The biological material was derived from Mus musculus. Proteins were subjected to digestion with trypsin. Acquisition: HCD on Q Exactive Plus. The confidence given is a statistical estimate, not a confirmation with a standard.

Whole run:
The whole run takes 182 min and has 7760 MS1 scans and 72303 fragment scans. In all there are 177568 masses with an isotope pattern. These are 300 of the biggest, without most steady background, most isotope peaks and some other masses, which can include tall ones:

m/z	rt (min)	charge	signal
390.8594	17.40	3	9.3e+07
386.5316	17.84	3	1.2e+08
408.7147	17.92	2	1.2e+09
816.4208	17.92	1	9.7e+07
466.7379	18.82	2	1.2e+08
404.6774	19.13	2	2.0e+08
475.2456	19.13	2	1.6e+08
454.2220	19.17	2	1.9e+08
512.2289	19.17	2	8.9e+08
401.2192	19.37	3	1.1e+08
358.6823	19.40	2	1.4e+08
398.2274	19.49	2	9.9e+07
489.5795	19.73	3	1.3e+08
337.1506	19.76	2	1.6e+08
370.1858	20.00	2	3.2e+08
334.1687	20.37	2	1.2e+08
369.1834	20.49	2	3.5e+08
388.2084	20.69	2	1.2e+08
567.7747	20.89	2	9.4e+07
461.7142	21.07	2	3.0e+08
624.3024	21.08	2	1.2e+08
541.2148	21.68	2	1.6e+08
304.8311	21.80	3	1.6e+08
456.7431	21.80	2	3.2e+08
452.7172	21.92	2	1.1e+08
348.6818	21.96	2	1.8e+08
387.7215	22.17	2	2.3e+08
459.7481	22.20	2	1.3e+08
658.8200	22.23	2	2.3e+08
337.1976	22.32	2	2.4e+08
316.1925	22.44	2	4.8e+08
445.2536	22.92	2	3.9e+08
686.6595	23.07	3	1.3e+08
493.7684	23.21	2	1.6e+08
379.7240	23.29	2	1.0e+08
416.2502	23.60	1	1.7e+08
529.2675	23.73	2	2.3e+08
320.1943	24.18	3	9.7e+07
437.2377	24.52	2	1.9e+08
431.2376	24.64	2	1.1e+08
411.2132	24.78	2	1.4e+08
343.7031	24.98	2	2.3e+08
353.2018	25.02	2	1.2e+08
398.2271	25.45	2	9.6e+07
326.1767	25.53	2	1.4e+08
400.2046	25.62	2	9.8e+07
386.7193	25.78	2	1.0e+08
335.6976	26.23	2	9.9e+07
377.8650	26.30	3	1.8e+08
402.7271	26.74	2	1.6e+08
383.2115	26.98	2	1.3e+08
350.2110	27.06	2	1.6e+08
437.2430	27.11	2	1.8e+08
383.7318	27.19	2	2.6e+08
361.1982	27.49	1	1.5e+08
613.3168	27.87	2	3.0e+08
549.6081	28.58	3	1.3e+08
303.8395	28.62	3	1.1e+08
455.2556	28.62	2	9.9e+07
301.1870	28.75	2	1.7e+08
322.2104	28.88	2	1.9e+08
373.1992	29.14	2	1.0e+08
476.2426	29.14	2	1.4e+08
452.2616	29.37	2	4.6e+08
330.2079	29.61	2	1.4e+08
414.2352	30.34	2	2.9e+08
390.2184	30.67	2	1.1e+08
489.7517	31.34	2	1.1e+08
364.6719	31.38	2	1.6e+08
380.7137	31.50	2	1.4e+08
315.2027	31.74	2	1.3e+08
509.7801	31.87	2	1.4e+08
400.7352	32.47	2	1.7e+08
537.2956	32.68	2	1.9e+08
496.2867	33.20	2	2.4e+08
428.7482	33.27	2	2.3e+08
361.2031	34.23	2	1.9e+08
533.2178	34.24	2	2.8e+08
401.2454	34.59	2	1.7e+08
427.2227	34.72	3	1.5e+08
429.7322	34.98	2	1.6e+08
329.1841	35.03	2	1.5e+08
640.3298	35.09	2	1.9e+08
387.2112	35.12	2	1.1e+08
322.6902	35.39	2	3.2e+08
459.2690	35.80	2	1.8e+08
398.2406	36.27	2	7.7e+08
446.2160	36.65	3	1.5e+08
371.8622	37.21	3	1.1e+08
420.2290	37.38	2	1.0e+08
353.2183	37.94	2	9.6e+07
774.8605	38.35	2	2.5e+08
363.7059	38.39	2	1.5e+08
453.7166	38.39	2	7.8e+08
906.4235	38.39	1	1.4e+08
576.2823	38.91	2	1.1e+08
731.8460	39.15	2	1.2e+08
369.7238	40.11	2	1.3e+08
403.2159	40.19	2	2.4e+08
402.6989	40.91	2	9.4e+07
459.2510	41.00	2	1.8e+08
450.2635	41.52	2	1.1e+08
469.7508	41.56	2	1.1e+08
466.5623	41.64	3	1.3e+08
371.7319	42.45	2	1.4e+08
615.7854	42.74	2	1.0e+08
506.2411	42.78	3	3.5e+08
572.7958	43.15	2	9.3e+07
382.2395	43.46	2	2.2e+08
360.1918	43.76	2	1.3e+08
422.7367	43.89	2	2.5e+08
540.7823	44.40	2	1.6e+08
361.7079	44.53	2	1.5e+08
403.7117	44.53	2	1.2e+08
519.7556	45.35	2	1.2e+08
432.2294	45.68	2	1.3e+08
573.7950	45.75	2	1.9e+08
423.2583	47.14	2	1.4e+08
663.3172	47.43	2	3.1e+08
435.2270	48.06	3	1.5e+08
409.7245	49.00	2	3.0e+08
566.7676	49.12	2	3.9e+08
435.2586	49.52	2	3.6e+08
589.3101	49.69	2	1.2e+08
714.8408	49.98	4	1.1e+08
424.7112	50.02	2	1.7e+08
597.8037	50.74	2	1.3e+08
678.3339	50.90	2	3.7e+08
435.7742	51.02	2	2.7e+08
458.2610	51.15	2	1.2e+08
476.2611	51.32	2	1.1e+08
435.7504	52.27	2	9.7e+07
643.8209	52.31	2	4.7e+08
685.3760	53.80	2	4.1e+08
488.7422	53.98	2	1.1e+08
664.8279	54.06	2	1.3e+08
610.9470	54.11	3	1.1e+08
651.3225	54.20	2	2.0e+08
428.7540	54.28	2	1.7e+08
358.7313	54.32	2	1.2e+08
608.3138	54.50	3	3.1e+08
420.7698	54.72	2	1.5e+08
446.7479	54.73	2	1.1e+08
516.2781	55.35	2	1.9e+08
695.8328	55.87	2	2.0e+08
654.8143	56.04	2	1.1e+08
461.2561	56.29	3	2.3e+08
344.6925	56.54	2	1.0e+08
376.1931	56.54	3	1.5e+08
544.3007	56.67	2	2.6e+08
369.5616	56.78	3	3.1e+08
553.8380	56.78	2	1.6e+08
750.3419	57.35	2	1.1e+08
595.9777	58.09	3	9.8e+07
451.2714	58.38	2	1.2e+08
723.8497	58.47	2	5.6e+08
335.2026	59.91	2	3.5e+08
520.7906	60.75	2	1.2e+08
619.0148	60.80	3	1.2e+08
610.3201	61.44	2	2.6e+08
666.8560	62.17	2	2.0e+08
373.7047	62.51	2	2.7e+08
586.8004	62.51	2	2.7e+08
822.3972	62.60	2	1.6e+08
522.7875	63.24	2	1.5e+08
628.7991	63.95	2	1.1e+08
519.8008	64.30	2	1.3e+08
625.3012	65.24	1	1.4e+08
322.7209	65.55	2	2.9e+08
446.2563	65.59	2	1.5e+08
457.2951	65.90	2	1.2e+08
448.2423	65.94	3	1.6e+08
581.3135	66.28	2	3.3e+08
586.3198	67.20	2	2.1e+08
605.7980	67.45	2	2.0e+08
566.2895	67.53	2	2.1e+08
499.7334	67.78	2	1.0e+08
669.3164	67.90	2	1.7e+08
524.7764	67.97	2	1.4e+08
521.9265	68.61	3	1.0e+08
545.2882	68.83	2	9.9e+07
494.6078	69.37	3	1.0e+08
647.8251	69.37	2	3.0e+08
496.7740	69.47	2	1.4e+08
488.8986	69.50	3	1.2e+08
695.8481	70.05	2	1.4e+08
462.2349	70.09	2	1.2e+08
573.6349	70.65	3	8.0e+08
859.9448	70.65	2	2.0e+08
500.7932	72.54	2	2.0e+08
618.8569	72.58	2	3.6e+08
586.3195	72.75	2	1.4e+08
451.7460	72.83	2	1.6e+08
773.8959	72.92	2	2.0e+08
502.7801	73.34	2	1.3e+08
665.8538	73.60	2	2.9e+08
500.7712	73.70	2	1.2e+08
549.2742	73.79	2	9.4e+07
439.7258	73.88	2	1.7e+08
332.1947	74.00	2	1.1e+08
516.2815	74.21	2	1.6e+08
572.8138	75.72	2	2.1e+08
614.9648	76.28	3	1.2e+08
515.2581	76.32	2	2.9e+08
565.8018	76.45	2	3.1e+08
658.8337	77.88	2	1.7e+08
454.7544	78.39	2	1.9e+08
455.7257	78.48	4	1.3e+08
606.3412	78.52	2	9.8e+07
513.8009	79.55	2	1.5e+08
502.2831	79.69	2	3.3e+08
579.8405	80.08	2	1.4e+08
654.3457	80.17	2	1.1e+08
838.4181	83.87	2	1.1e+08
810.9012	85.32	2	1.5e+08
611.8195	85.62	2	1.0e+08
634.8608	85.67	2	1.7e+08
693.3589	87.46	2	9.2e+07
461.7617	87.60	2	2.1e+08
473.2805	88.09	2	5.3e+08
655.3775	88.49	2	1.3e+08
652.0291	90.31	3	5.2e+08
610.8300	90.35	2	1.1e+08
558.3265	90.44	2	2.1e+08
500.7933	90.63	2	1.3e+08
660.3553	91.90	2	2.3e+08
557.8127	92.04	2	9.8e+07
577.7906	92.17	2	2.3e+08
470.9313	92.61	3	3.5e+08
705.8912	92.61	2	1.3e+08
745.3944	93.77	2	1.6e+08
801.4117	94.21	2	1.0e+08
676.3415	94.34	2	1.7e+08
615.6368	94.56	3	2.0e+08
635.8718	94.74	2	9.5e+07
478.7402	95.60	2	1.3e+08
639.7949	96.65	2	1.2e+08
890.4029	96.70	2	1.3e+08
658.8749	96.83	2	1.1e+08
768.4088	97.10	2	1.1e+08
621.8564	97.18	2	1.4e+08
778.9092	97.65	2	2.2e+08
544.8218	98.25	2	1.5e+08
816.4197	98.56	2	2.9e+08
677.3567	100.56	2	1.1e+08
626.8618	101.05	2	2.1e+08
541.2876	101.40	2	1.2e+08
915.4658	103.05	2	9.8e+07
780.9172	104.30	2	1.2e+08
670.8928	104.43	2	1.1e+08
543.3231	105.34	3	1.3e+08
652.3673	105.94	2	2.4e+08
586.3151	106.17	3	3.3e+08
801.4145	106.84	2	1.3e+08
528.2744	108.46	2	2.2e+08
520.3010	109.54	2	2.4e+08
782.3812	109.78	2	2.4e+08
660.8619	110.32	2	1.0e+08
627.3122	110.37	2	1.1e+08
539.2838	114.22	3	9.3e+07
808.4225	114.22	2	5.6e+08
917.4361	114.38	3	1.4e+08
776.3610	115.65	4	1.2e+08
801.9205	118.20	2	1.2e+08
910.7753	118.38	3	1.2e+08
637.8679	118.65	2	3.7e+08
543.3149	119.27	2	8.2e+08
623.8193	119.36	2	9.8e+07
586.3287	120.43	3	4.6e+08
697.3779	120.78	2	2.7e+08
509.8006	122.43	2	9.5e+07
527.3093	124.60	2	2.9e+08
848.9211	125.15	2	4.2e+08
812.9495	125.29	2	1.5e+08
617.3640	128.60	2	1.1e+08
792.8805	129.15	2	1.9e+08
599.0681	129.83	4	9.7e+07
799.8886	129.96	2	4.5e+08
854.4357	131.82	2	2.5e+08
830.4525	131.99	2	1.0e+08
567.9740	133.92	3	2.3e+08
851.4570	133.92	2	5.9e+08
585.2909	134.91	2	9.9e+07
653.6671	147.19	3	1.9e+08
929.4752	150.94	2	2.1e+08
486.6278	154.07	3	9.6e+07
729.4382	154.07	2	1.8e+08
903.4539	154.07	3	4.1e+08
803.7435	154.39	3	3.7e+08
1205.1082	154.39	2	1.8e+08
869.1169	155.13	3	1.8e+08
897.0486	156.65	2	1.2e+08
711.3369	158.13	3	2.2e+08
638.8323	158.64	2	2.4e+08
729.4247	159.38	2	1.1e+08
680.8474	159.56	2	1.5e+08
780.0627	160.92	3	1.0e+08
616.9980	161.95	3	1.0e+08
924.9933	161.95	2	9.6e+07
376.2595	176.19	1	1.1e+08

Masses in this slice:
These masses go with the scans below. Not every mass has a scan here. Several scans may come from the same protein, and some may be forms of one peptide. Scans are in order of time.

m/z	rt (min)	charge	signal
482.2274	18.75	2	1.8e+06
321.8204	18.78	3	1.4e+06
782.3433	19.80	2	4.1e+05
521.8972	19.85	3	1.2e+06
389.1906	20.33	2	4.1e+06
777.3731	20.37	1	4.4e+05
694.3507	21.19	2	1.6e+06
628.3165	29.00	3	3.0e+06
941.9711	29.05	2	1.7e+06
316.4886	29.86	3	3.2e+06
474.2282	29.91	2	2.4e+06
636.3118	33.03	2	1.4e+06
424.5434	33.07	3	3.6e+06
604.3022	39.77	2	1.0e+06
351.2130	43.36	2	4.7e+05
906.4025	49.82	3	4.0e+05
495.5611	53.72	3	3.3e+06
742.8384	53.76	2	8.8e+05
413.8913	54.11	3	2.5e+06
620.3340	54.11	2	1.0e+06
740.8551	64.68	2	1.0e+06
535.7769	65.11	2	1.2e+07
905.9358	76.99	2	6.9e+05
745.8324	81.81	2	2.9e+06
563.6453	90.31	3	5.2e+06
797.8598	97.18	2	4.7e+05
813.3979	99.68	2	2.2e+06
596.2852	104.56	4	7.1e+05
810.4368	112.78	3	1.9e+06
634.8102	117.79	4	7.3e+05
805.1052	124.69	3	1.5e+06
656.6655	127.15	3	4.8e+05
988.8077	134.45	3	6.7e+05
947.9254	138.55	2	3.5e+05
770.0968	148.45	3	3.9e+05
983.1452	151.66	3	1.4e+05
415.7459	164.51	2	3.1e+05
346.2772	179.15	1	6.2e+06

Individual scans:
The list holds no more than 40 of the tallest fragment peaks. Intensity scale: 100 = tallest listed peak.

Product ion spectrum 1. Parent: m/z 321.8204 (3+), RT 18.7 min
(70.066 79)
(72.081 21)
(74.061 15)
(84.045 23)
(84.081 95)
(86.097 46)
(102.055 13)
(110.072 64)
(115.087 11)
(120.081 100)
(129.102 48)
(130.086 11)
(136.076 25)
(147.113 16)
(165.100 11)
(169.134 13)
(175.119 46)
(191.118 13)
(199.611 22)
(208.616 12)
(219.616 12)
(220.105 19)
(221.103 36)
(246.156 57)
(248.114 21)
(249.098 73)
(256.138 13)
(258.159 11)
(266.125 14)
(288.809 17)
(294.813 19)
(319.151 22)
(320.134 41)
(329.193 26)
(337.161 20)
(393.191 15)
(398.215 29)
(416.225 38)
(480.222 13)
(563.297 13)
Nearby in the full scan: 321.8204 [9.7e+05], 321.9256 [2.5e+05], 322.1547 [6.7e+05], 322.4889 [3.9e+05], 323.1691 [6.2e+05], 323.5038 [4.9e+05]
Interpretation: QHAFSM[+15.9949]AR (0.99)
Protein: Synapsin-1 (Syn1, O88935)
Assignments: y1 at 175.12, y2 at 246.16, y3 at 393.19, y4 at 480.22, b2 at 266.13, b3 at 337.16, y3-CH4SO at 329.19, y4-CH4SO at 416.23, y5-CH4SO at 563.30, b2-H2O at 248.11, b2-NH3 at 249.10, b3-H2O at 319.15, b3-NH3 at 320.13, imm Q-NH3 at 84.05, imm H at 110.07, imm F at 120.08

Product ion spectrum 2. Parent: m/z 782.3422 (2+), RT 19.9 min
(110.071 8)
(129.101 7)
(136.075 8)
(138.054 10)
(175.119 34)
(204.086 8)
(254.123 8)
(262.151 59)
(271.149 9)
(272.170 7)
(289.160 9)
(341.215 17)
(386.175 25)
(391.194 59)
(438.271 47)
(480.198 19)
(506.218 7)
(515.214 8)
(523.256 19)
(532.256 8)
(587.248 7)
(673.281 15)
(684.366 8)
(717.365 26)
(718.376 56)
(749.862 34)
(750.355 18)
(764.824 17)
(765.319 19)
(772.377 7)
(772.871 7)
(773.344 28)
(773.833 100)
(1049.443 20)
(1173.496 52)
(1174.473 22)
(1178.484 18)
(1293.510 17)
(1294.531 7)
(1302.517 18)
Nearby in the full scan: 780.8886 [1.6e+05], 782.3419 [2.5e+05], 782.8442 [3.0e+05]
Interpretation: NRDEGSYHVDESR (0.99)
Protein: Neurexin-1 (Nrxn1, Q9CS84)
Assignments: y1 at 175.12, y2 at 262.15, y3 at 391.19, y4 at 506.22, y9 at 1049.44, y10 at 1178.48, y11 at 1293.51, b2 at 271.15, b3 at 386.18, b4 at 515.21, b8++ at 480.20, b10 at 1173.50, b10++ at 587.25, b11 at 1302.52, b2-NH3 at 254.12, parent-H2O++ at 773.34, parent-NH3++ at 773.83, imm H at 110.07, imm Y at 136.08

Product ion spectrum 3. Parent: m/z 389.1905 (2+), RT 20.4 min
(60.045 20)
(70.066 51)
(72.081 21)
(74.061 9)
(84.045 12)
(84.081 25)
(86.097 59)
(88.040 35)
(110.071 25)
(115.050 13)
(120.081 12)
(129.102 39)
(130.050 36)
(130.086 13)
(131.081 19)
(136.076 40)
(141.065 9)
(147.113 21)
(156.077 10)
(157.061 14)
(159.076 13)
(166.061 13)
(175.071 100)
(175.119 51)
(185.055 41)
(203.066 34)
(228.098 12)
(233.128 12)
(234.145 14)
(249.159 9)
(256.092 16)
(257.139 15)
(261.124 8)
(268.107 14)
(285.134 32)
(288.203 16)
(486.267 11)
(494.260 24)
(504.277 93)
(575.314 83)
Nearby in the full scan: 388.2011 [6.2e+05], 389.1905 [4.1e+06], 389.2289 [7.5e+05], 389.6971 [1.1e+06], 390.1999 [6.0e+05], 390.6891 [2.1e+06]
Interpretation: DSADTLR (0.90)
Protein: Neurexin-1 (Nrxn1, Q9CS84) (or a close relative)
Assignments: y1 at 175.12, y2 at 288.20, y4 at 504.28, y5 at 575.31, b2 at 203.07, y4-H2O at 486.27, b2-H2O at 185.06, b3-H2O at 256.09, a1 at 88.04, a2 at 175.07, int(SA-CO) at 131.08, int(SA-H2O) at 141.07, int(SA) at 159.08, imm S at 60.05, imm T at 74.06, imm L/I at 86.10

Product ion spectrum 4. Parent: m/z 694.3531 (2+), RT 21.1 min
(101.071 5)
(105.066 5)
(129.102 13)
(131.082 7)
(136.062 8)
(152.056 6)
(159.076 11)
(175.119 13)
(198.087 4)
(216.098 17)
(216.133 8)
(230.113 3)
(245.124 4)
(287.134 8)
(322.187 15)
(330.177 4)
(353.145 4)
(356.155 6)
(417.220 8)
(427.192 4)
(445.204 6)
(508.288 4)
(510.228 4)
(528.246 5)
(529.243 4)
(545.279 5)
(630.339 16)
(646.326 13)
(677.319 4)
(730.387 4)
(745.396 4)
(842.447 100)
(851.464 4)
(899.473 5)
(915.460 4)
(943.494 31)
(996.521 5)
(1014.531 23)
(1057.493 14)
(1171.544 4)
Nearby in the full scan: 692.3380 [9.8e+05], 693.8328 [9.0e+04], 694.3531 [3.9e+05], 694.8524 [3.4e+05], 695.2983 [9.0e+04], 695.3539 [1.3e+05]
Interpretation: SASQATPVTQGQGR (0.99)
Protein: Synapsin-1 (Syn1, O88935)
Assignments: y1 at 175.12, y4 at 417.22, y5 at 545.28, y6 at 646.33, y7 at 745.40, y8 at 842.45, y9 at 943.49, y10 at 1014.53, b2 at 159.08, b5 at 445.20, y10-H2O at 996.52, b4-H2O at 356.16, b5-H2O at 427.19, b6-H2O at 528.25, a2 at 131.08, int(SQ-H2O) at 198.09, int(SQ) at 216.10, int(TQ) at 230.11, int(ASQ) at 287.13, imm Q at 101.07

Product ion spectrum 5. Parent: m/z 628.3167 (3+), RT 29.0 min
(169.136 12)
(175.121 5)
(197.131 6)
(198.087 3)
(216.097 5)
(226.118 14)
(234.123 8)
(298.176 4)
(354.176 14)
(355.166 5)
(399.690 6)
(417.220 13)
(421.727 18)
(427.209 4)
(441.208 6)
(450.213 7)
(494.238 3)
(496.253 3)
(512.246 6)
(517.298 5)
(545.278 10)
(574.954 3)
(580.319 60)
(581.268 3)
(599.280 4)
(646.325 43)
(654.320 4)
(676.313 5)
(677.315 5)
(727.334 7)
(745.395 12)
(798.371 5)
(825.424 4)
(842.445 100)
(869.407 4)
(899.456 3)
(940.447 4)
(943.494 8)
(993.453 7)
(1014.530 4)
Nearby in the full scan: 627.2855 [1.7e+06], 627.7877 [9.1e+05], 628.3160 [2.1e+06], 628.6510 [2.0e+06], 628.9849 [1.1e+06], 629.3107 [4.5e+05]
Against scan 4, the neutral mass is about 495.24 Da heavier. The peaks in common include scan 4's y1, y4, y5, y6, y7, y8, y9 and y10. Shifted by that mass: scan 4's b2 to 654.32 (b7 here), b5 to 940.45 (b10 here).
Interpretation: AAPQQSASQATPVTQGQGR (0.99)
Protein: Synapsin-1 (Syn1, O88935)
Assignments: y1 at 175.12, y4 at 417.22, y5 at 545.28, y6 at 646.33, y7 at 745.40, y8 at 842.45, y8++ at 421.73, y9 at 943.49, y10 at 1014.53, b5 at 496.25, b7 at 654.32, b9 at 869.41, b10 at 940.45, y8-NH3 at 825.42, int(QS-H2O) at 198.09, int(QS) at 216.10, int(PQ) at 226.12, int(TPV) at 298.18, int(PQQ) at 354.18, int(PQQS) at 441.21, int(PQQSA) at 512.25, int(PQQSAS) at 599.28

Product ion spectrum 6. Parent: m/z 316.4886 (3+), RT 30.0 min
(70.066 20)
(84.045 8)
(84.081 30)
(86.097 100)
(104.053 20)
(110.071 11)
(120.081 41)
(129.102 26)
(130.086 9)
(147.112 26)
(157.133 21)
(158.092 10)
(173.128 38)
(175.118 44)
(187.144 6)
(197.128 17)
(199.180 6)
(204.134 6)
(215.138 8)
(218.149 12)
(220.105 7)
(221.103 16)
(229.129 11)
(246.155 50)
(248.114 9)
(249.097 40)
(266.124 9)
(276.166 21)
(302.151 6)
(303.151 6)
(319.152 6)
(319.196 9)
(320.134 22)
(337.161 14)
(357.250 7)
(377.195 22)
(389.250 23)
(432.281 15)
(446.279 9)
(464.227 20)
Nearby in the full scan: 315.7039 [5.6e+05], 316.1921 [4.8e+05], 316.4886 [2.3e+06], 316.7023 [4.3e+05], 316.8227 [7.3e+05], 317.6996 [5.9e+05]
Relative to scan 1, this peptide measures about 16.00 Da lighter. Shared peaks include that scan's b2, b3, y1 and y2. Shifted by that mass: scan 1's y3 to 377.20, y4 to 464.23.
Interpretation: QHAFSMAR (0.99)
Protein: Synapsin-1 (Syn1, O88935)
Assignments: y1 at 175.12, y2 at 246.16, y3 at 377.20, y4 at 464.23, b2 at 266.12, b3 at 337.16, y1-NH3 at 158.09, y2-NH3 at 229.13, b2-H2O at 248.11, b2-NH3 at 249.10, b3-H2O at 319.15, b3-NH3 at 320.13, imm Q-NH3 at 84.05, imm M at 104.05, imm H at 110.07, imm F at 120.08

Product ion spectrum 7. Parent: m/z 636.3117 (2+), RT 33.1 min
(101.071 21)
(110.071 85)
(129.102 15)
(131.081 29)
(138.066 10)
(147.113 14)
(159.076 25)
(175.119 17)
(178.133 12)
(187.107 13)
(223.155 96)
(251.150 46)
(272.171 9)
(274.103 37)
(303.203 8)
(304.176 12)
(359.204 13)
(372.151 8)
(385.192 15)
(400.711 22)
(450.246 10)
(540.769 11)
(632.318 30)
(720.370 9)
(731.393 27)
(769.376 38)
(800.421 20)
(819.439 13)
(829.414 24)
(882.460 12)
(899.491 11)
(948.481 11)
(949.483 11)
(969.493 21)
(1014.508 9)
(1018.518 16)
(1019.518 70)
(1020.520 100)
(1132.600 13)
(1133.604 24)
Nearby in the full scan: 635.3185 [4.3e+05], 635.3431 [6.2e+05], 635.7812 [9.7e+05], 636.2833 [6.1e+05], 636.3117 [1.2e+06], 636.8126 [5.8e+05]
Interpretation: SSQSLHC[+57.0215]LSPR (0.99)
Protein: Copine-6 (Cpne6, Q9Z140)
Assignments: y1 at 175.12, y2 at 272.17, y3 at 359.20, y5 at 632.32, y6 at 769.38, y6++ at 385.19, y7 at 882.46, y8 at 969.49, y9-NH3++ at 540.77, b4-H2O at 372.15, imm Q at 101.07, imm H at 110.07

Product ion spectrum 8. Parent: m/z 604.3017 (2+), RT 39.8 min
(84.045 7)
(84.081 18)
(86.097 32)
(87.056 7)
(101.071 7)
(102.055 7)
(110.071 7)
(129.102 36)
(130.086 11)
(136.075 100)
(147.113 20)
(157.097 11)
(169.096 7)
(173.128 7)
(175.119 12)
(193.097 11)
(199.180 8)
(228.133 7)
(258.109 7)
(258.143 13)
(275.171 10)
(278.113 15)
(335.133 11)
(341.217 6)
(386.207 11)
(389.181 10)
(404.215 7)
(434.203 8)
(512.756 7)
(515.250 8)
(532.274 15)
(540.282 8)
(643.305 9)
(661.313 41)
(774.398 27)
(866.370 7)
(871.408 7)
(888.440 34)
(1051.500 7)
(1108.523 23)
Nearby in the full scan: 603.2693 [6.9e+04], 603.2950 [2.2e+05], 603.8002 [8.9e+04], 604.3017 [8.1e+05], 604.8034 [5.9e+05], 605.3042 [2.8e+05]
Interpretation: VGYNIEQEQK (0.99)
Protein: Actin-related protein 2 (Actr2, P61161)
Assignments: y1 at 147.11, y2 at 275.17, y3 at 404.22, y4 at 532.27, y5 at 661.31, y6 at 774.40, y7 at 888.44, y8 at 1051.50, y9 at 1108.52, b2 at 157.10, b4 at 434.20, y1-NH3 at 130.09, y2-NH3 at 258.14, y3-H2O at 386.21, y4-NH3 at 515.25, y5-H2O at 643.31, y7-NH3 at 871.41, a2 at 129.10, int(NI) at 228.13, int(EQ) at 258.11, int(YN) at 278.11, int(GYN) at 335.13, imm E-H2O at 84.05, imm K-NH3 at 84.08, imm L/I at 86.10, imm N at 87.06, imm Q at 101.07, imm E at 102.06, imm Y at 136.08

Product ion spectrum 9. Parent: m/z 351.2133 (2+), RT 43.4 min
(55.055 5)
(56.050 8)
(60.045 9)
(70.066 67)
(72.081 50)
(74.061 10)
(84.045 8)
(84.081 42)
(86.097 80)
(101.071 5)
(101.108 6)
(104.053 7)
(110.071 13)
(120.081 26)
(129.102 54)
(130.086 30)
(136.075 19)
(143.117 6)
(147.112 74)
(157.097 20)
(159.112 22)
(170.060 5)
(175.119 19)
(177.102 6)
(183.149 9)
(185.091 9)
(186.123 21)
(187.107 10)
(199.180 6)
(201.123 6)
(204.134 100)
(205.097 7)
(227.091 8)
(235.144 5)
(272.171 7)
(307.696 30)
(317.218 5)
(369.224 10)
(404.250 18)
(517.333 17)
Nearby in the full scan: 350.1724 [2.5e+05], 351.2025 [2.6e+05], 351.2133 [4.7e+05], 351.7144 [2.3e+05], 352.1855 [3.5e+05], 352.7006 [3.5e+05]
Interpretation: SPLSLGK (0.99)
Protein: Voltage-dependent R-type calcium channel subunit alpha-1E (Cacna1e, Q61290)
Assignments: y1 at 147.11, y2 at 204.13, y3 at 317.22, y4 at 404.25, y5 at 517.33, y6++ at 307.70, b2 at 185.09, y1-H2O at 129.10, y1-NH3 at 130.09, y2-H2O at 186.12, y2-NH3 at 187.11, a1 at 60.05, a2 at 157.10, int(LS) at 201.12, imm P at 70.07, imm K-NH3 at 84.08, imm L/I at 86.10, imm K at 101.11

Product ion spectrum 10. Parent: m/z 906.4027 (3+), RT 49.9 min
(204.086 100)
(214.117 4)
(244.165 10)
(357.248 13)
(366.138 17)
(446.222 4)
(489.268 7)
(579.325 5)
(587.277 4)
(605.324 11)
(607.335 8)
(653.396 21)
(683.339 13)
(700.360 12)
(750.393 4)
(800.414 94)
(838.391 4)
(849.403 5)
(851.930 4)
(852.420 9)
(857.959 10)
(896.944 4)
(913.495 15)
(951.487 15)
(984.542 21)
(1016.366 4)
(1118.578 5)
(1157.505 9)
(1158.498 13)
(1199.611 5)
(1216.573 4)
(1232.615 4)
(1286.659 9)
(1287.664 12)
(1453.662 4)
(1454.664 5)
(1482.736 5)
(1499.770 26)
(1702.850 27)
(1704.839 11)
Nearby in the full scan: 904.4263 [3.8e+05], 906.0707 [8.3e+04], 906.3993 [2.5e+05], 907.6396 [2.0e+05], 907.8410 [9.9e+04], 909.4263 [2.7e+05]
Interpretation: VN[+1216.4229]SSQALPVDGGEVK at M+1 (0.90)
Protein: Neurexin-1 (Nrxn1, Q9CS84)
Assignments: y5 at 489.27, y8 at 800.41, y9 at 913.50, y10 at 984.54, y12 at 1199.61, y13 at 1286.66, b2 at 214.12, b6 at 587.28, b7 at 700.36, b7-NH3 at 683.34, HexNAc at 204.09, HexHexNAc at 366.14, Y0++ at 750.39, Y1++ at 851.93, Y0 at 1499.77, Y1 at 1702.85, y13 isotope at 1287.66

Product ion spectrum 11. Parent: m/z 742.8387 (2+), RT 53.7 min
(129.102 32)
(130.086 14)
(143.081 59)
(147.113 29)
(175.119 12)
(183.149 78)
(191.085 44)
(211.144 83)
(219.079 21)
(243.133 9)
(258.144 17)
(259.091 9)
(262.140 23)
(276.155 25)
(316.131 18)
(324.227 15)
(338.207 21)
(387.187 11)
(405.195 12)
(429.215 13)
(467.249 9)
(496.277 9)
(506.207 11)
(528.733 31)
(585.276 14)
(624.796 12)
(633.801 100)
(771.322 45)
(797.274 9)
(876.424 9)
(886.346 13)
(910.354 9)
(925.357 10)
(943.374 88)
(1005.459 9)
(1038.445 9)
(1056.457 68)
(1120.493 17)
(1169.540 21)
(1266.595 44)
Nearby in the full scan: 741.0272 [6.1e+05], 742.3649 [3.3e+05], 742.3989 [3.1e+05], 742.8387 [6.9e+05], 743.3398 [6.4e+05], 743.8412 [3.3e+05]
Interpretation: SMPLIGDHQDEDK (0.99)
Protein: Synapsin-1 (Syn1, O88935)
Assignments: y1 at 147.11, y2 at 262.14, y4 at 506.21, y6 at 771.32, y7 at 886.35, y8 at 943.37, y9 at 1056.46, y9++ at 528.73, y10 at 1169.54, y10++ at 585.28, y11 at 1266.60, y11++ at 633.80, b2 at 219.08, b3 at 316.13, b4 at 429.22, y1-H2O at 129.10, y1-NH3 at 130.09, y8-H2O at 925.36, y9-H2O at 1038.45, y11-H2O++ at 624.80, a2 at 191.09, int(PL-CO) at 183.15, int(PL) at 211.14, int(PLI) at 324.23, int(PLIGD) at 496.28

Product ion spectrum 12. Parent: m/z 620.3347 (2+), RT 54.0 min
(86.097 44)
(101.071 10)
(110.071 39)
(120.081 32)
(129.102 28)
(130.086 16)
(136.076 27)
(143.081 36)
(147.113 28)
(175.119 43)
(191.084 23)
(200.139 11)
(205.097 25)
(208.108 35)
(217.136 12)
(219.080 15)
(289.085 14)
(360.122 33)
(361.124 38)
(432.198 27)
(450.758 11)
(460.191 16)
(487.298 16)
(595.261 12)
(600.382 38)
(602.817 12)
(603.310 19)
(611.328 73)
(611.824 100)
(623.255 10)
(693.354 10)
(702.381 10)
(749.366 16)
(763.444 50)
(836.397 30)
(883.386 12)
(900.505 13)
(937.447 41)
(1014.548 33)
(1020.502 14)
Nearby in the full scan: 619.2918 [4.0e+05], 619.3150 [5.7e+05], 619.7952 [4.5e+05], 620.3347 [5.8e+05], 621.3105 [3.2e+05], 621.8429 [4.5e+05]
Interpretation: QPNHYLQALR (0.99)
Protein: Copine-6 (Cpne6, Q9Z140)
Assignments: y1 at 175.12, y4 at 487.30, y5 at 600.38, y6 at 763.44, y7 at 900.51, y7++ at 450.76, y8 at 1014.55, b2-H2O at 208.11, b4-NH3 at 460.19, b5-NH3 at 623.26, a1 at 101.07, parent-H2O++ at 611.33, parent-NH3++ at 611.82, imm L/I at 86.10, imm H at 110.07, imm Y at 136.08

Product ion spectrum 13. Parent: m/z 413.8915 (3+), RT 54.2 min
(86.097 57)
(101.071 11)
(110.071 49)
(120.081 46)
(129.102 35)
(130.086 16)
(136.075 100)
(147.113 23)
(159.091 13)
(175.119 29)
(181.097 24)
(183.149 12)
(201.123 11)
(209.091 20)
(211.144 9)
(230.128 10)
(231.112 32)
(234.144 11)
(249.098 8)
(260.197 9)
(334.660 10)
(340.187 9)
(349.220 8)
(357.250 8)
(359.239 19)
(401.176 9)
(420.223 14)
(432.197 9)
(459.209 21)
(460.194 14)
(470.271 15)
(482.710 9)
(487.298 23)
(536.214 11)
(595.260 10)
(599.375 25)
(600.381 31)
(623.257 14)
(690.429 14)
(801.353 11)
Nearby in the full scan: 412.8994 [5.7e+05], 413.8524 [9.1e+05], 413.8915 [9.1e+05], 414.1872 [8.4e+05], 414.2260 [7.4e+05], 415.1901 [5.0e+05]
Same neutral mass as scan 12, in a different charge state and at about the same time. Recurring here: that scan's y1, y4 and y5.
Interpretation: QPNHYLQALR (0.90)
Protein: Copine-6 (Cpne6, Q9Z140)
Assignments: y1 at 175.12, y3 at 359.24, y4 at 487.30, y5 at 600.38, y4-NH3 at 470.27, b2-NH3 at 209.09, b4-H2O at 459.21, b4-NH3 at 460.19, b5-NH3 at 623.26, a1 at 101.07, imm L/I at 86.10, imm H at 110.07, imm Y at 136.08

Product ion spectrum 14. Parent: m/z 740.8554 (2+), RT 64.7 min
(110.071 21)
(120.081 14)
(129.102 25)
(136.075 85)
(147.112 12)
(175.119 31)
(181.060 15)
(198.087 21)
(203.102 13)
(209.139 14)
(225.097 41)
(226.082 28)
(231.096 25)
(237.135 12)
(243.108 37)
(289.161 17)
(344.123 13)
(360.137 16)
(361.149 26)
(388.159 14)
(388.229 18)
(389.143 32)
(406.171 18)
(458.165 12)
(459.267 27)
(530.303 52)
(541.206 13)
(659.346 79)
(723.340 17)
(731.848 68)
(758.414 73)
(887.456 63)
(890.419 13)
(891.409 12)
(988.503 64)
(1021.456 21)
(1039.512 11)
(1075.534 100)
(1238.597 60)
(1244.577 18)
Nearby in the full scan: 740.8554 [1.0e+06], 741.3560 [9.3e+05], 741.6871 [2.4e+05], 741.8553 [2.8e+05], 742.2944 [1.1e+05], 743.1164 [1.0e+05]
Interpretation: QNYSTEVEAAVNR (0.99)
Protein: Ferritin light chain 1 (Ftl1, P29391)
Assignments: y1 at 175.12, y2 at 289.16, y3 at 388.23, y4 at 459.27, y5 at 530.30, y6 at 659.35, y7 at 758.41, y8 at 887.46, y9 at 988.50, y10 at 1075.53, y11 at 1238.60, b2 at 243.11, b3 at 406.17, b2-H2O at 225.10, b2-NH3 at 226.08, b3-H2O at 388.16, b3-NH3 at 389.14, parent-H2O++ at 731.85, int(TE-CO) at 203.10, int(TE) at 231.10, imm Y at 136.08

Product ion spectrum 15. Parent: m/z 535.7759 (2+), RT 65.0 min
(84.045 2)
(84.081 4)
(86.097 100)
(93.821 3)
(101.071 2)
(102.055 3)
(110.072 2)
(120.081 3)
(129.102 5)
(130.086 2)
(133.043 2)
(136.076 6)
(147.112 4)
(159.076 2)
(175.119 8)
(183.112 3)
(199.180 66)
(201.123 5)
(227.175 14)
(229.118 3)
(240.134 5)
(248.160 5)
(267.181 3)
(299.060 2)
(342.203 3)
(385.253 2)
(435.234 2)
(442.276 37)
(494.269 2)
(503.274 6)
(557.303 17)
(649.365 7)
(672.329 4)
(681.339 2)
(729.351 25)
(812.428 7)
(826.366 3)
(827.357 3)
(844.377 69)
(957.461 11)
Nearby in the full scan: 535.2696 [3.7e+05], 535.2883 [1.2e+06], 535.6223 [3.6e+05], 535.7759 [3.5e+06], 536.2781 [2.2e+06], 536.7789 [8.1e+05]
Interpretation: LLDGDDGPLR (0.99)
Protein: Copine-6 (Cpne6, Q9Z140)
Assignments: y1 at 175.12, y3 at 385.25, y4 at 442.28, y5 at 557.30, y6 at 672.33, y7 at 729.35, y8 at 844.38, y9 at 957.46, b2 at 227.18, b3 at 342.20, y8-H2O at 826.37, y8-NH3 at 827.36, a2 at 199.18, int(LD-CO) at 201.12, int(LD) at 229.12, imm L/I at 86.10

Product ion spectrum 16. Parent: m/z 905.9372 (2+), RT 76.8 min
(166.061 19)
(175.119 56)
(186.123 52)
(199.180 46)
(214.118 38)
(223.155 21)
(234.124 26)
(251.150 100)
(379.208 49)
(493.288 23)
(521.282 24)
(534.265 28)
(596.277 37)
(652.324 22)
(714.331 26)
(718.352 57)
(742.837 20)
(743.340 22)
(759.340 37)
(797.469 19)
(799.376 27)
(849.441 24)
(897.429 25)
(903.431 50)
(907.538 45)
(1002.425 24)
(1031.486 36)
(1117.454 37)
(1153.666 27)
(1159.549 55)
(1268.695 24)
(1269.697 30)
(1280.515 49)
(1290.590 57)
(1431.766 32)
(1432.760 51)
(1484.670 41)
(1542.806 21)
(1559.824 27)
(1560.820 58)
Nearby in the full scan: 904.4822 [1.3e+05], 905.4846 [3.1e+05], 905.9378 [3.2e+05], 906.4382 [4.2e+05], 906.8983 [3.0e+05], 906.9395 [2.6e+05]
Interpretation: NVLGHMQQGGAPSPFDR (0.99)
Protein: ATP-dependent 6-phosphofructokinase, platelet type (Pfkp, Q9WUA3)
Assignments: y1 at 175.12, y4 at 534.27, y6 at 718.35, y9 at 903.43, y10 at 1031.49, y11 at 1159.55, y12 at 1290.59, y13++ at 714.33, y14 at 1484.67, y14++ at 742.84, y15++ at 799.38, b2 at 214.12, b5 at 521.28, b6 at 652.32, a2 at 186.12, a5 at 493.29, parent-NH3++ at 897.43, y14++ isotope at 743.34

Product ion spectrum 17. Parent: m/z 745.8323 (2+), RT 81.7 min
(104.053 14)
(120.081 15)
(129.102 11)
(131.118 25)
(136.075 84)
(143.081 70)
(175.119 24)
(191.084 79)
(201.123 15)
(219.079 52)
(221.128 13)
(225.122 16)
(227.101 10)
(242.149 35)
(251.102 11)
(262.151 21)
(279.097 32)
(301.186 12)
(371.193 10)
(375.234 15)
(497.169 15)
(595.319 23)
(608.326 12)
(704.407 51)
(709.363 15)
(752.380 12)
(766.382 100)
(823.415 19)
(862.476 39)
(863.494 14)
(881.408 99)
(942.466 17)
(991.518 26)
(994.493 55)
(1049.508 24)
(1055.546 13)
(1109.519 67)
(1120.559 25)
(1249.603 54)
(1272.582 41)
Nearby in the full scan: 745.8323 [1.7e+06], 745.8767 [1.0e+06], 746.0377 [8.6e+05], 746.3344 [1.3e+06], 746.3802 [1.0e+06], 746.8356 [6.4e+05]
Interpretation: SMYDLDGNGYISR (0.99)
Protein: Neuron-specific calcium-binding protein hippocalcin (Hpca, P84075) (or a close relative)
Assignments: y1 at 175.12, y2 at 262.15, y3 at 375.23, y5 at 595.32, y6 at 709.36, y7 at 766.38, y8 at 881.41, y9 at 994.49, y10 at 1109.52, y11 at 1272.58, b2 at 219.08, b4 at 497.17, a2 at 191.08, int(IS) at 201.12, int(YD-CO) at 251.10, int(YD) at 279.10, imm M at 104.05, imm Y at 136.08

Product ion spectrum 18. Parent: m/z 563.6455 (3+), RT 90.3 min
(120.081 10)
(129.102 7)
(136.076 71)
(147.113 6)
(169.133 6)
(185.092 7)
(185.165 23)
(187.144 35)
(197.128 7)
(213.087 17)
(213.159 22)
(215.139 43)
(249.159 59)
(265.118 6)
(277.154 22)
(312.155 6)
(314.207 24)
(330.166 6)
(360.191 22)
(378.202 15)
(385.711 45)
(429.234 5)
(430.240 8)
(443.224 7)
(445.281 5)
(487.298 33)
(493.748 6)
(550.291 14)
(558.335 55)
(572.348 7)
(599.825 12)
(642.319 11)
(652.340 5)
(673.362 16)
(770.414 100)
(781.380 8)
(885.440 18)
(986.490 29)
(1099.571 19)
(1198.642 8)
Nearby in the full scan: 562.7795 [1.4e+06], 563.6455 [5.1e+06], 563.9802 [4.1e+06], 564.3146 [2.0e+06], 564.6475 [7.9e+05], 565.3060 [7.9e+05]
Interpretation: LYTLVLTDPDAPSRK (0.99)
Protein: Phosphatidylethanolamine-binding protein 1 (Pebp1, P70296)
Assignments: y1 at 147.11, y4 at 487.30, y5 at 558.34, y6 at 673.36, y7 at 770.41, y7++ at 385.71, y8 at 885.44, y8++ at 443.22, y9 at 986.49, y9++ at 493.75, y10 at 1099.57, y10++ at 550.29, y11 at 1198.64, y11++ at 599.83, b2 at 277.15, b3 at 378.20, y1-H2O at 129.10, b3-H2O at 360.19, b5-H2O at 572.35, a2 at 249.16, int(PS) at 185.09, int(LV-CO) at 185.17, int(TL-CO) at 187.14, int(TL-H2O) at 197.13, int(DP) at 213.09, int(LV) at 213.16, int(TL) at 215.14, int(YT) at 265.12, int(LTD-H2O) at 312.16, int(TLV) at 314.21, int(LTD) at 330.17, int(VLTD) at 429.23, imm Y at 136.08

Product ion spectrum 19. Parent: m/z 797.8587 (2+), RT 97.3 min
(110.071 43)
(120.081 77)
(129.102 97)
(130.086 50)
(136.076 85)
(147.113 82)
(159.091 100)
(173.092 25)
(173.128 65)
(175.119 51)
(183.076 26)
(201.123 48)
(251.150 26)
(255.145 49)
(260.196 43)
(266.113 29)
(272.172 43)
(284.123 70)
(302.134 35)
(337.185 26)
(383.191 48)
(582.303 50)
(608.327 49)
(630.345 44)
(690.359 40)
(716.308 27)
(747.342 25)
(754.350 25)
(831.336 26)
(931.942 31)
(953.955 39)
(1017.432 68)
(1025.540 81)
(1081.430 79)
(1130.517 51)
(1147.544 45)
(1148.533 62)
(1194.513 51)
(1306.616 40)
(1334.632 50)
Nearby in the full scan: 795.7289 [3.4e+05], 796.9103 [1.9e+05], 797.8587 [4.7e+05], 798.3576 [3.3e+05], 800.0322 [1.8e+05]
Interpretation: EATVLSYDGSMYMK (0.45); else EATVLSYDGSM[+15.9949]FMK (0.30); else EATVLSYDGSMFM[+15.9949]K (0.15)
Assignments (top candidate): y1 at 147.11, y6 at 716.31, y7 at 831.34, y9 at 1081.43, y10 at 1194.51, b3 at 302.13, y1-H2O at 129.10, y1-NH3 at 130.09, b2-H2O at 183.08, b3-H2O at 284.12, b4-H2O at 383.19, a2 at 173.09, imm Y at 136.08

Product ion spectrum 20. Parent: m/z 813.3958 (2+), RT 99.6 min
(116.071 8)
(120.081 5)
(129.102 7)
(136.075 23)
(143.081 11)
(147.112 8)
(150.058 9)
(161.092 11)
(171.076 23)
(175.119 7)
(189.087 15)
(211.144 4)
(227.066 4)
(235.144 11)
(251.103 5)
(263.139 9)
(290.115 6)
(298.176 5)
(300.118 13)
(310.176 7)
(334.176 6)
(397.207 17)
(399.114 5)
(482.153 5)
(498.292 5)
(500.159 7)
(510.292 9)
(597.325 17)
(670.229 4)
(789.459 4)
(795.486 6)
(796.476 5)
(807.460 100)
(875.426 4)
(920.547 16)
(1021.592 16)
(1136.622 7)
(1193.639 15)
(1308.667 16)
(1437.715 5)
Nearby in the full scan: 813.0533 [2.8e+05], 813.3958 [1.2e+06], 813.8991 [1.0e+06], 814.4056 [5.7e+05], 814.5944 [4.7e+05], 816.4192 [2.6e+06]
Interpretation: STEDGDTLPLSLSYK (0.99)
Protein: Diphosphomevalonate decarboxylase (Mvd, Q99JF5)
Assignments: y1 at 147.11, y2 at 310.18, y3 at 397.21, y4 at 510.29, y5 at 597.33, y7 at 807.46, y8 at 920.55, y9 at 1021.59, y10 at 1136.62, y11 at 1193.64, y12 at 1308.67, y13 at 1437.72, b2 at 189.09, y1-H2O at 129.10, b2-H2O at 171.08, b3-H2O at 300.12, a2 at 161.09, int(LP) at 211.14, int(SY) at 251.10, int(PLS) at 298.18, int(PLSLS) at 498.29, imm Y at 136.08

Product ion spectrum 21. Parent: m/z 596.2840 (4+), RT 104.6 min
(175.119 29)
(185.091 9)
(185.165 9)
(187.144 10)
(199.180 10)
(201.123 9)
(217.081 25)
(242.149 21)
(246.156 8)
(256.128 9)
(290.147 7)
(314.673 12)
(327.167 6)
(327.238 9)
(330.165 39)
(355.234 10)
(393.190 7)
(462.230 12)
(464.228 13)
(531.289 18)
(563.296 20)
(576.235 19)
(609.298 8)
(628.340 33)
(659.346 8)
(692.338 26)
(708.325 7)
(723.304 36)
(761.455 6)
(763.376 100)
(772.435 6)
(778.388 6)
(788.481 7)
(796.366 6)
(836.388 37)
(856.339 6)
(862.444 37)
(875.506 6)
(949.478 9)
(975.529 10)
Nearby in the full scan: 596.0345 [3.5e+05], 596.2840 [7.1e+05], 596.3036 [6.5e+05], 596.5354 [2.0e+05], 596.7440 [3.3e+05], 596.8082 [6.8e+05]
Interpretation: no peptide assigned

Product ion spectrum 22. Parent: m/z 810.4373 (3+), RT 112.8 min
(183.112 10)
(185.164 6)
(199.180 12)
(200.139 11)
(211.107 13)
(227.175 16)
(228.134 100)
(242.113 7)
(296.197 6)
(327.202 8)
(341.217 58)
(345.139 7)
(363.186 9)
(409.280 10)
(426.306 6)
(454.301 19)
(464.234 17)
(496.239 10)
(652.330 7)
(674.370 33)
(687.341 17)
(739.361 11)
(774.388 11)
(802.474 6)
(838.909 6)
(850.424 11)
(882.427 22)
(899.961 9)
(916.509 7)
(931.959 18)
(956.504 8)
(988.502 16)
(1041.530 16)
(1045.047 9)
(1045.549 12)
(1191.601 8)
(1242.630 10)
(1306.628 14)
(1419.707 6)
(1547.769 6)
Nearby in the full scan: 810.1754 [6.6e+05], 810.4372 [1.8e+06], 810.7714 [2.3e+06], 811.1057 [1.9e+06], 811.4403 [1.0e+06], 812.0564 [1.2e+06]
Interpretation: LNIIIVSEGAIDM[+15.9949]QNKPITSEK (0.99)
Protein: ATP-dependent 6-phosphofructokinase, platelet type (Pfkp, Q9WUA3)
Assignments: y3 at 363.19, y4 at 464.23, y6 at 674.37, y8 at 916.51, y10 at 1191.60, y11 at 1306.63, y12 at 1419.71, y14 at 1547.77, y14++ at 774.39, y15++ at 838.91, y16++ at 882.43, y17++ at 931.96, y18++ at 988.50, y19++ at 1045.05, b2 at 228.13, b3 at 341.22, b4 at 454.30, y11-CH4SO at 1242.63, y16-CH4SO++ at 850.42, y17-CH4SO++ at 899.96, y18-CH4SO++ at 956.50, b2-NH3 at 211.11, a2 at 200.14, a4 at 426.31, int(II-CO) at 199.18, int(II) at 227.18, int(SEGA) at 345.14, y19++ isotope at 1045.55

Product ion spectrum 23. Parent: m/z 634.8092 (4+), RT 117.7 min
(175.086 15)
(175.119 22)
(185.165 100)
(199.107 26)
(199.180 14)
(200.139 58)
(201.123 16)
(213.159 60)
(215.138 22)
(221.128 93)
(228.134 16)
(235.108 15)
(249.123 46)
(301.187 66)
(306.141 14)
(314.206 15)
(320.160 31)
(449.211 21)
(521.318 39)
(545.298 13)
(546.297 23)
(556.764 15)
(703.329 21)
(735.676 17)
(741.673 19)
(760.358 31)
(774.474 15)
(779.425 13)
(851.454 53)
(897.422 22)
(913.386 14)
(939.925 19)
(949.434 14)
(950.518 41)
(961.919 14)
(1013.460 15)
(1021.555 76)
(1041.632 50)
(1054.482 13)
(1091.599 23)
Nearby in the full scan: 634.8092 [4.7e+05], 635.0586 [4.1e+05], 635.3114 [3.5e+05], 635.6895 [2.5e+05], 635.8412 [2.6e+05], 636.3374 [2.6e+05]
Interpretation: unassigned

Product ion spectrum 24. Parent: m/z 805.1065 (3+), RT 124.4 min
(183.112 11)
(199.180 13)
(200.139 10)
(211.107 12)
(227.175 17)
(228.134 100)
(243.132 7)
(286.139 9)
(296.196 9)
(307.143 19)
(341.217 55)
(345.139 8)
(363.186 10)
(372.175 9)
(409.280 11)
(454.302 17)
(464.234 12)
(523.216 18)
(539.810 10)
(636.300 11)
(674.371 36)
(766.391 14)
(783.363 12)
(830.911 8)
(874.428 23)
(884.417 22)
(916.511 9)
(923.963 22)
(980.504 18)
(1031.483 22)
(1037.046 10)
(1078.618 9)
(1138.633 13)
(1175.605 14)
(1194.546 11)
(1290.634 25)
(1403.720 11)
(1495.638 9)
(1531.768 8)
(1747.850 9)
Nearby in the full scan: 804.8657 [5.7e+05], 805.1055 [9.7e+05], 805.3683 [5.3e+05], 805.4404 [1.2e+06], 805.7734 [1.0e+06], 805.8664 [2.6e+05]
Relative to scan 22, the neutral mass is about 15.99 Da lighter. Shared peaks include scan 22's b2, b3, b4, y3, y4, y6 and y8. Shifted by that mass, divided by the ion's charge: that scan's y10 to 1175.61, y11 to 1290.63, y12 to 1403.72, y14 to 1531.77, y14++ to 766.39.
Interpretation: LNIIIVSEGAIDMQNKPITSEK (0.99)
Protein: ATP-dependent 6-phosphofructokinase, platelet type (Pfkp, Q9WUA3)
Assignments: y3 at 363.19, y4 at 464.23, y6 at 674.37, y8 at 916.51, y10 at 1175.61, y11 at 1290.63, y12 at 1403.72, y14 at 1531.77, y14++ at 766.39, y15++ at 830.91, y16 at 1747.85, y16++ at 874.43, y17++ at 923.96, y18++ at 980.50, y19++ at 1037.05, b2 at 228.13, b3 at 341.22, b4 at 454.30, b2-NH3 at 211.11, a2 at 200.14, int(II-CO) at 199.18, int(II) at 227.18, int(SEGA) at 345.14

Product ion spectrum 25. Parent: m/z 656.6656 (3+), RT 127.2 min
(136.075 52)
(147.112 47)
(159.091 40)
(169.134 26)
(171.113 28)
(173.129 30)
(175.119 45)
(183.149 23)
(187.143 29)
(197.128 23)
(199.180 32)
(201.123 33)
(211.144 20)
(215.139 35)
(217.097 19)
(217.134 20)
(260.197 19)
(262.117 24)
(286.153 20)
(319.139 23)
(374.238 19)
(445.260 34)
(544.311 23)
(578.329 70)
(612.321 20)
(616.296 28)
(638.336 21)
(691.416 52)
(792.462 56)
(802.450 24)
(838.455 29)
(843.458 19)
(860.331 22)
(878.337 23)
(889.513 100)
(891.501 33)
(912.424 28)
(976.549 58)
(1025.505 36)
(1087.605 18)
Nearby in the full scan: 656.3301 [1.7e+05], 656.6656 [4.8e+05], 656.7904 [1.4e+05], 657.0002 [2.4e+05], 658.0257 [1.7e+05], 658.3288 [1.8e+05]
Interpretation: FNGEDVDTISPTLGFNIK at M+1 (0.99)
Protein: ADP-ribosylation factor-like protein 2 (Arl2, Q9D0J4)
Assignments: y1 at 147.11, y2 at 260.20, y3 at 374.24, y5 at 578.33, y6 at 691.42, y7 at 792.46, y8 at 889.51, y8++ at 445.26, y9 at 976.55, b2 at 262.12, b3 at 319.14, b8-H2O at 860.33, int(LG) at 171.11, int(IS-CO) at 173.13, int(TI-CO) at 187.14, int(TI-H2O) at 197.13, int(IS) at 201.12, int(TI) at 215.14

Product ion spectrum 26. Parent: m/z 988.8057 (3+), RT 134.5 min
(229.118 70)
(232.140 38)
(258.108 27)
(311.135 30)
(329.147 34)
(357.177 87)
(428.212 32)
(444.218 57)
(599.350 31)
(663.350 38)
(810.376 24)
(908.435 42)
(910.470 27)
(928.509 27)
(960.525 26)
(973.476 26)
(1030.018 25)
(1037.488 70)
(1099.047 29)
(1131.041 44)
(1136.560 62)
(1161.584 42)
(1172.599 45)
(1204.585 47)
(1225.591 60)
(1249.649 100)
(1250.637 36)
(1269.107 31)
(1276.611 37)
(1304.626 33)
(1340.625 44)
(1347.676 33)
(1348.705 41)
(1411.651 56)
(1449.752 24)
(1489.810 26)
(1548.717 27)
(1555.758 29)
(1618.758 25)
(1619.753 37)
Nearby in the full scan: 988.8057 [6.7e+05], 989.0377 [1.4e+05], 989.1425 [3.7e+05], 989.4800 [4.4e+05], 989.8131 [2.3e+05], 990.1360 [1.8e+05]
Interpretation: VEQAEFSDLNLVAHAN[+0.9840]GGFSVDM[+15.9949]EVLR (0.99)
Protein: Synapsin-1 (Syn1, O88935)
Assignments: y5 at 663.35, y11 at 1225.59, y12 at 1340.63, y13 at 1411.65, y14 at 1548.72, y15 at 1619.75, y15++ at 810.38, y18++ at 973.48, y19++ at 1030.02, y21++ at 1131.04, y22++ at 1204.59, y23++ at 1269.11, y24++ at 1304.63, b2 at 229.12, b3 at 357.18, b4 at 428.21, y5-CH4SO at 599.35, y11-CH4SO at 1161.58, y12-CH4SO at 1276.61, y15-CH4SO at 1555.76, y21-CH4SO++ at 1099.05, int(EQ) at 258.11, int(EQA-H2O) at 311.14, int(EQA) at 329.15

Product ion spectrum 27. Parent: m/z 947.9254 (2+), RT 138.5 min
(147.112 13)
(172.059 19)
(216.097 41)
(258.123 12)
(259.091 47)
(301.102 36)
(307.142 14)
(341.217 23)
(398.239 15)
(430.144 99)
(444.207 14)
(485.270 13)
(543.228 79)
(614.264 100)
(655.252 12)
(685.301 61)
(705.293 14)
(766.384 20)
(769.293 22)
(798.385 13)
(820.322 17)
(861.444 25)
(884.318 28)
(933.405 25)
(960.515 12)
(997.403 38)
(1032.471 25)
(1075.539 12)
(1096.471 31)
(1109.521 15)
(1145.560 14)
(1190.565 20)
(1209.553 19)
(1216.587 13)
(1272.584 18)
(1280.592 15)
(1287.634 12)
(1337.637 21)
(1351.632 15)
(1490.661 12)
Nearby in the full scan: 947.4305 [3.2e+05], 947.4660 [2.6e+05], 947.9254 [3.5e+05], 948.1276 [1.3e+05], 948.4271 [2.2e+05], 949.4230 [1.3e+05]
Compared with scan 17, this peptide measures about 404.19 Da heavier. Shared peaks include that scan's y7, y10 and y11.
Interpretation: WAFSMYDLDGNGYISR (0.90)
Protein: Neuron-specific calcium-binding protein hippocalcin (Hpca, P84075) (or a close relative)
Assignments: y7 at 766.38, y10 at 1109.52, y11 at 1272.58, y13 at 1490.66, b2 at 258.12

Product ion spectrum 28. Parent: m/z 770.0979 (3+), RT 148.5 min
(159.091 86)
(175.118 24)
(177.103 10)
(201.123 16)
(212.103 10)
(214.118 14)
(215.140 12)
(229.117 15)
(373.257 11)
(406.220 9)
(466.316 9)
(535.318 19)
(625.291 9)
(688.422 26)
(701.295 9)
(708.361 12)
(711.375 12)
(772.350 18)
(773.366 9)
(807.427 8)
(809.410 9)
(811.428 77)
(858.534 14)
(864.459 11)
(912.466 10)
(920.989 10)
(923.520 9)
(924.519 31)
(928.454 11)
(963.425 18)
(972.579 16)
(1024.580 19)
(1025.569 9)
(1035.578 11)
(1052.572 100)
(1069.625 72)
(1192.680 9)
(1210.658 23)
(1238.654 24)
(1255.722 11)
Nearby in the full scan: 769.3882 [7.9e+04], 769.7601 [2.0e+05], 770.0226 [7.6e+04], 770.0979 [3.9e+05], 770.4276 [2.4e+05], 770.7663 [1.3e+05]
Interpretation: RPLVTEDIQWPNGITLDLVK at M+1 (0.90)
Protein: Very low-density lipoprotein receptor (Vldlr, P98156)
Assignments: y6 at 688.42, y8 at 858.53, y9 at 972.58, y10 at 1069.63, y10++ at 535.32, y11 at 1255.72, b4 at 466.32, b7 at 811.43, b7++ at 406.22, b8 at 924.52, b9 at 1052.57, b10 at 1238.65, y16-H2O++ at 912.47, b3-H2O++ at 175.12, a9 at 1024.58, a10 at 1210.66, int(VT) at 201.12, int(PN) at 212.10, int(IT) at 215.14, int(DI) at 229.12, imm W at 159.09

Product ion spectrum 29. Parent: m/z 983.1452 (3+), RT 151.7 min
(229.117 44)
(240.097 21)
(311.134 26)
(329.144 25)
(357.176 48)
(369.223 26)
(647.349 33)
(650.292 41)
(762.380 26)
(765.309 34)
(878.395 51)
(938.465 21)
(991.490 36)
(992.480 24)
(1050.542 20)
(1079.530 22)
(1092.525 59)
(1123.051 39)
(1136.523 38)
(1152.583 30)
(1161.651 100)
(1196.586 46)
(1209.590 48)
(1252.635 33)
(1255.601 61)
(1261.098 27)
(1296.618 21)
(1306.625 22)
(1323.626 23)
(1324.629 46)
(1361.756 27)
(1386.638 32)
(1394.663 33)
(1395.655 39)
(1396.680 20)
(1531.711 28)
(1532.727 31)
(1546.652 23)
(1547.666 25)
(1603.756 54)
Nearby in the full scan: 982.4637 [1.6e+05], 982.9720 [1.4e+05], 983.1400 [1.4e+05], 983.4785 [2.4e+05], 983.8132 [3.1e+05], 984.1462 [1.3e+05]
Against scan 26, the neutral mass is about 16.98 Da lighter. Recurring here: that scan's b2 and b3. Moved by the same mass: that scan's y12 to 1323.63, y13 to 1394.66, y14 to 1531.71.
Interpretation: VEQAEFSDLNLVAHANGGFSVDMEVLR (0.90)
Protein: Synapsin-1 (Syn1, O88935)
Assignments: y5 at 647.35, y6 at 762.38, y10 at 1152.58, y11 at 1209.59, y12 at 1323.63, y13 at 1394.66, y14 at 1531.71, b2 at 229.12, b3 at 357.18, int(EQA-H2O) at 311.13, int(EQA) at 329.14, y13 isotope at 1395.66, y14 isotope at 1532.73

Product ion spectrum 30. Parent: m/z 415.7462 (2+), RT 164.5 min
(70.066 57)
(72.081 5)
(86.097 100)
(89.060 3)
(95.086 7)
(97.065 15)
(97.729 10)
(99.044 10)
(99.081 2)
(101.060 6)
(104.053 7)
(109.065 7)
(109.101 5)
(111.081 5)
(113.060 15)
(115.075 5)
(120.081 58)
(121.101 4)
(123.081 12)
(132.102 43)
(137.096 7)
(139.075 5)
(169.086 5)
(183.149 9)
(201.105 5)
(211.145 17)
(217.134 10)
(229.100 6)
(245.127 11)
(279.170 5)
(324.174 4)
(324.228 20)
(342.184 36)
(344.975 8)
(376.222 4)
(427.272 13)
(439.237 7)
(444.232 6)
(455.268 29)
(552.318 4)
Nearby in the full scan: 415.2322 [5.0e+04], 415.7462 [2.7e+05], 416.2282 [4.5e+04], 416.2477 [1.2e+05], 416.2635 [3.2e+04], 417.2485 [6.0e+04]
Interpretation: MPIIPFL (0.95)
Protein: Very-long-chain enoyl-CoA reductase (Tecr, Q9CY27)
Assignments: y1 at 132.10, y2 at 279.17, y3 at 376.22, b2 at 229.10, b3 at 342.18, b4 at 455.27, b5 at 552.32, b3-H2O at 324.17, a2 at 201.11, a4 at 427.27, int(PI-CO) at 183.15, int(PI) at 211.15, int(PF-CO) at 217.13, int(PF) at 245.13, int(PII) at 324.23, imm P at 70.07, imm L/I at 86.10, imm M at 104.05, imm F at 120.08

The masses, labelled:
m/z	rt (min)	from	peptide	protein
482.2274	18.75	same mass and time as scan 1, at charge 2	QHAFSM[+15.9949]AR	Syn1
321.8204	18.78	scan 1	QHAFSM[+15.9949]AR	Syn1
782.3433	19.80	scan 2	NRDEGSYHVDESR	Nrxn1
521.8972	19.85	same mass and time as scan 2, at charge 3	NRDEGSYHVDESR	Nrxn1
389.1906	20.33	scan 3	DSADTLR	Nrxn1 (or a close relative)
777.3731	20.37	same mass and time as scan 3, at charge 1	DSADTLR	Nrxn1 (or a close relative)
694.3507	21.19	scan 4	SASQATPVTQGQGR	Syn1
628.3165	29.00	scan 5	AAPQQSASQATPVTQGQGR	Syn1
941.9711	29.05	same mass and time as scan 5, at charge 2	AAPQQSASQATPVTQGQGR	Syn1
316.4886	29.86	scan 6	QHAFSMAR	Syn1
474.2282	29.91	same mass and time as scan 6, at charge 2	QHAFSMAR	Syn1
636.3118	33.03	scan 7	SSQSLHC[+57.0215]LSPR	Cpne6
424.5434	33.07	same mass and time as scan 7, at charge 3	SSQSLHC[+57.0215]LSPR	Cpne6
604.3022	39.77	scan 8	VGYNIEQEQK	Actr2
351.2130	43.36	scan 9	SPLSLGK	Cacna1e
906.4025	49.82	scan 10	VN[+1216.4229]SSQALPVDGGEVK at M+1	Nrxn1
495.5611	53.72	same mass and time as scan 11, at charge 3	SMPLIGDHQDEDK	Syn1
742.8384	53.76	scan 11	SMPLIGDHQDEDK	Syn1
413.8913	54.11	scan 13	QPNHYLQALR	Cpne6
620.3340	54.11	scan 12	QPNHYLQALR	Cpne6
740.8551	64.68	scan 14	QNYSTEVEAAVNR	Ftl1
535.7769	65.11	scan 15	LLDGDDGPLR	Cpne6
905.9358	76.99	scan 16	NVLGHMQQGGAPSPFDR	Pfkp
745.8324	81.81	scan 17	SMYDLDGNGYISR	Hpca (or a close relative)
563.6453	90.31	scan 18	LYTLVLTDPDAPSRK	Pebp1
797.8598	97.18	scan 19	EATVLSYDGSMYMK (only a guess)	-
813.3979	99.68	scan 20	STEDGDTLPLSLSYK	Mvd
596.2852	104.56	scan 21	no label	-
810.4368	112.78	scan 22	LNIIIVSEGAIDM[+15.9949]QNKPITSEK	Pfkp
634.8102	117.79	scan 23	no label	-
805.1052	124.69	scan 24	LNIIIVSEGAIDMQNKPITSEK	Pfkp
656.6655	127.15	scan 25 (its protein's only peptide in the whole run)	FNGEDVDTISPTLGFNIK at M+1	Arl2 (rests on one peptide)
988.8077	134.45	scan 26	VEQAEFSDLNLVAHAN[+0.9840]GGFSVDM[+15.9949]EVLR	Syn1
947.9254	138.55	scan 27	WAFSMYDLDGNGYISR	Hpca (or a close relative)
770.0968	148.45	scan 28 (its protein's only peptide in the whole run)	RPLVTEDIQWPNGITLDLVK at M+1	Vldlr (rests on one peptide)
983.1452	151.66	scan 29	VEQAEFSDLNLVAHANGGFSVDMEVLR	Syn1
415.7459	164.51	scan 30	MPIIPFL	Tecr
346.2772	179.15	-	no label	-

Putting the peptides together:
- Scans 1, 4, 5, 6, 11, 26 and 29: 5 peptides of Synapsin-1 (Syn1, O88935). These scans cover residues 143-169, 187-194, 391-403 and 513-531 of its 706 residues.
- Scans 2, 3 and 10: 3 peptides of Neurexin-1 (Nrxn1, Q9CS84). These scans cover residues 189-203, 769-775 and 1464-1476 of its 1514 residues. 1 of the peptides could also come from a close relative.
- Scans 7, 12, 13 and 15: 3 peptides of Copine-6 (Cpne6, Q9Z140). These scans cover residues 322-342 and 481-490 of its 557 residues.
- Scans 16, 22 and 24: 2 peptides of ATP-dependent 6-phosphofructokinase, platelet type (Pfkp, Q9WUA3). These scans cover residues 265-286 and 666-682 of its 784 residues.
- Scans 17 and 27: 2 peptides of Neuron-specific calcium-binding protein hippocalcin (Hpca, P84075). These scans cover residues 103-118 of its 193 residues. Each could also come from a close relative.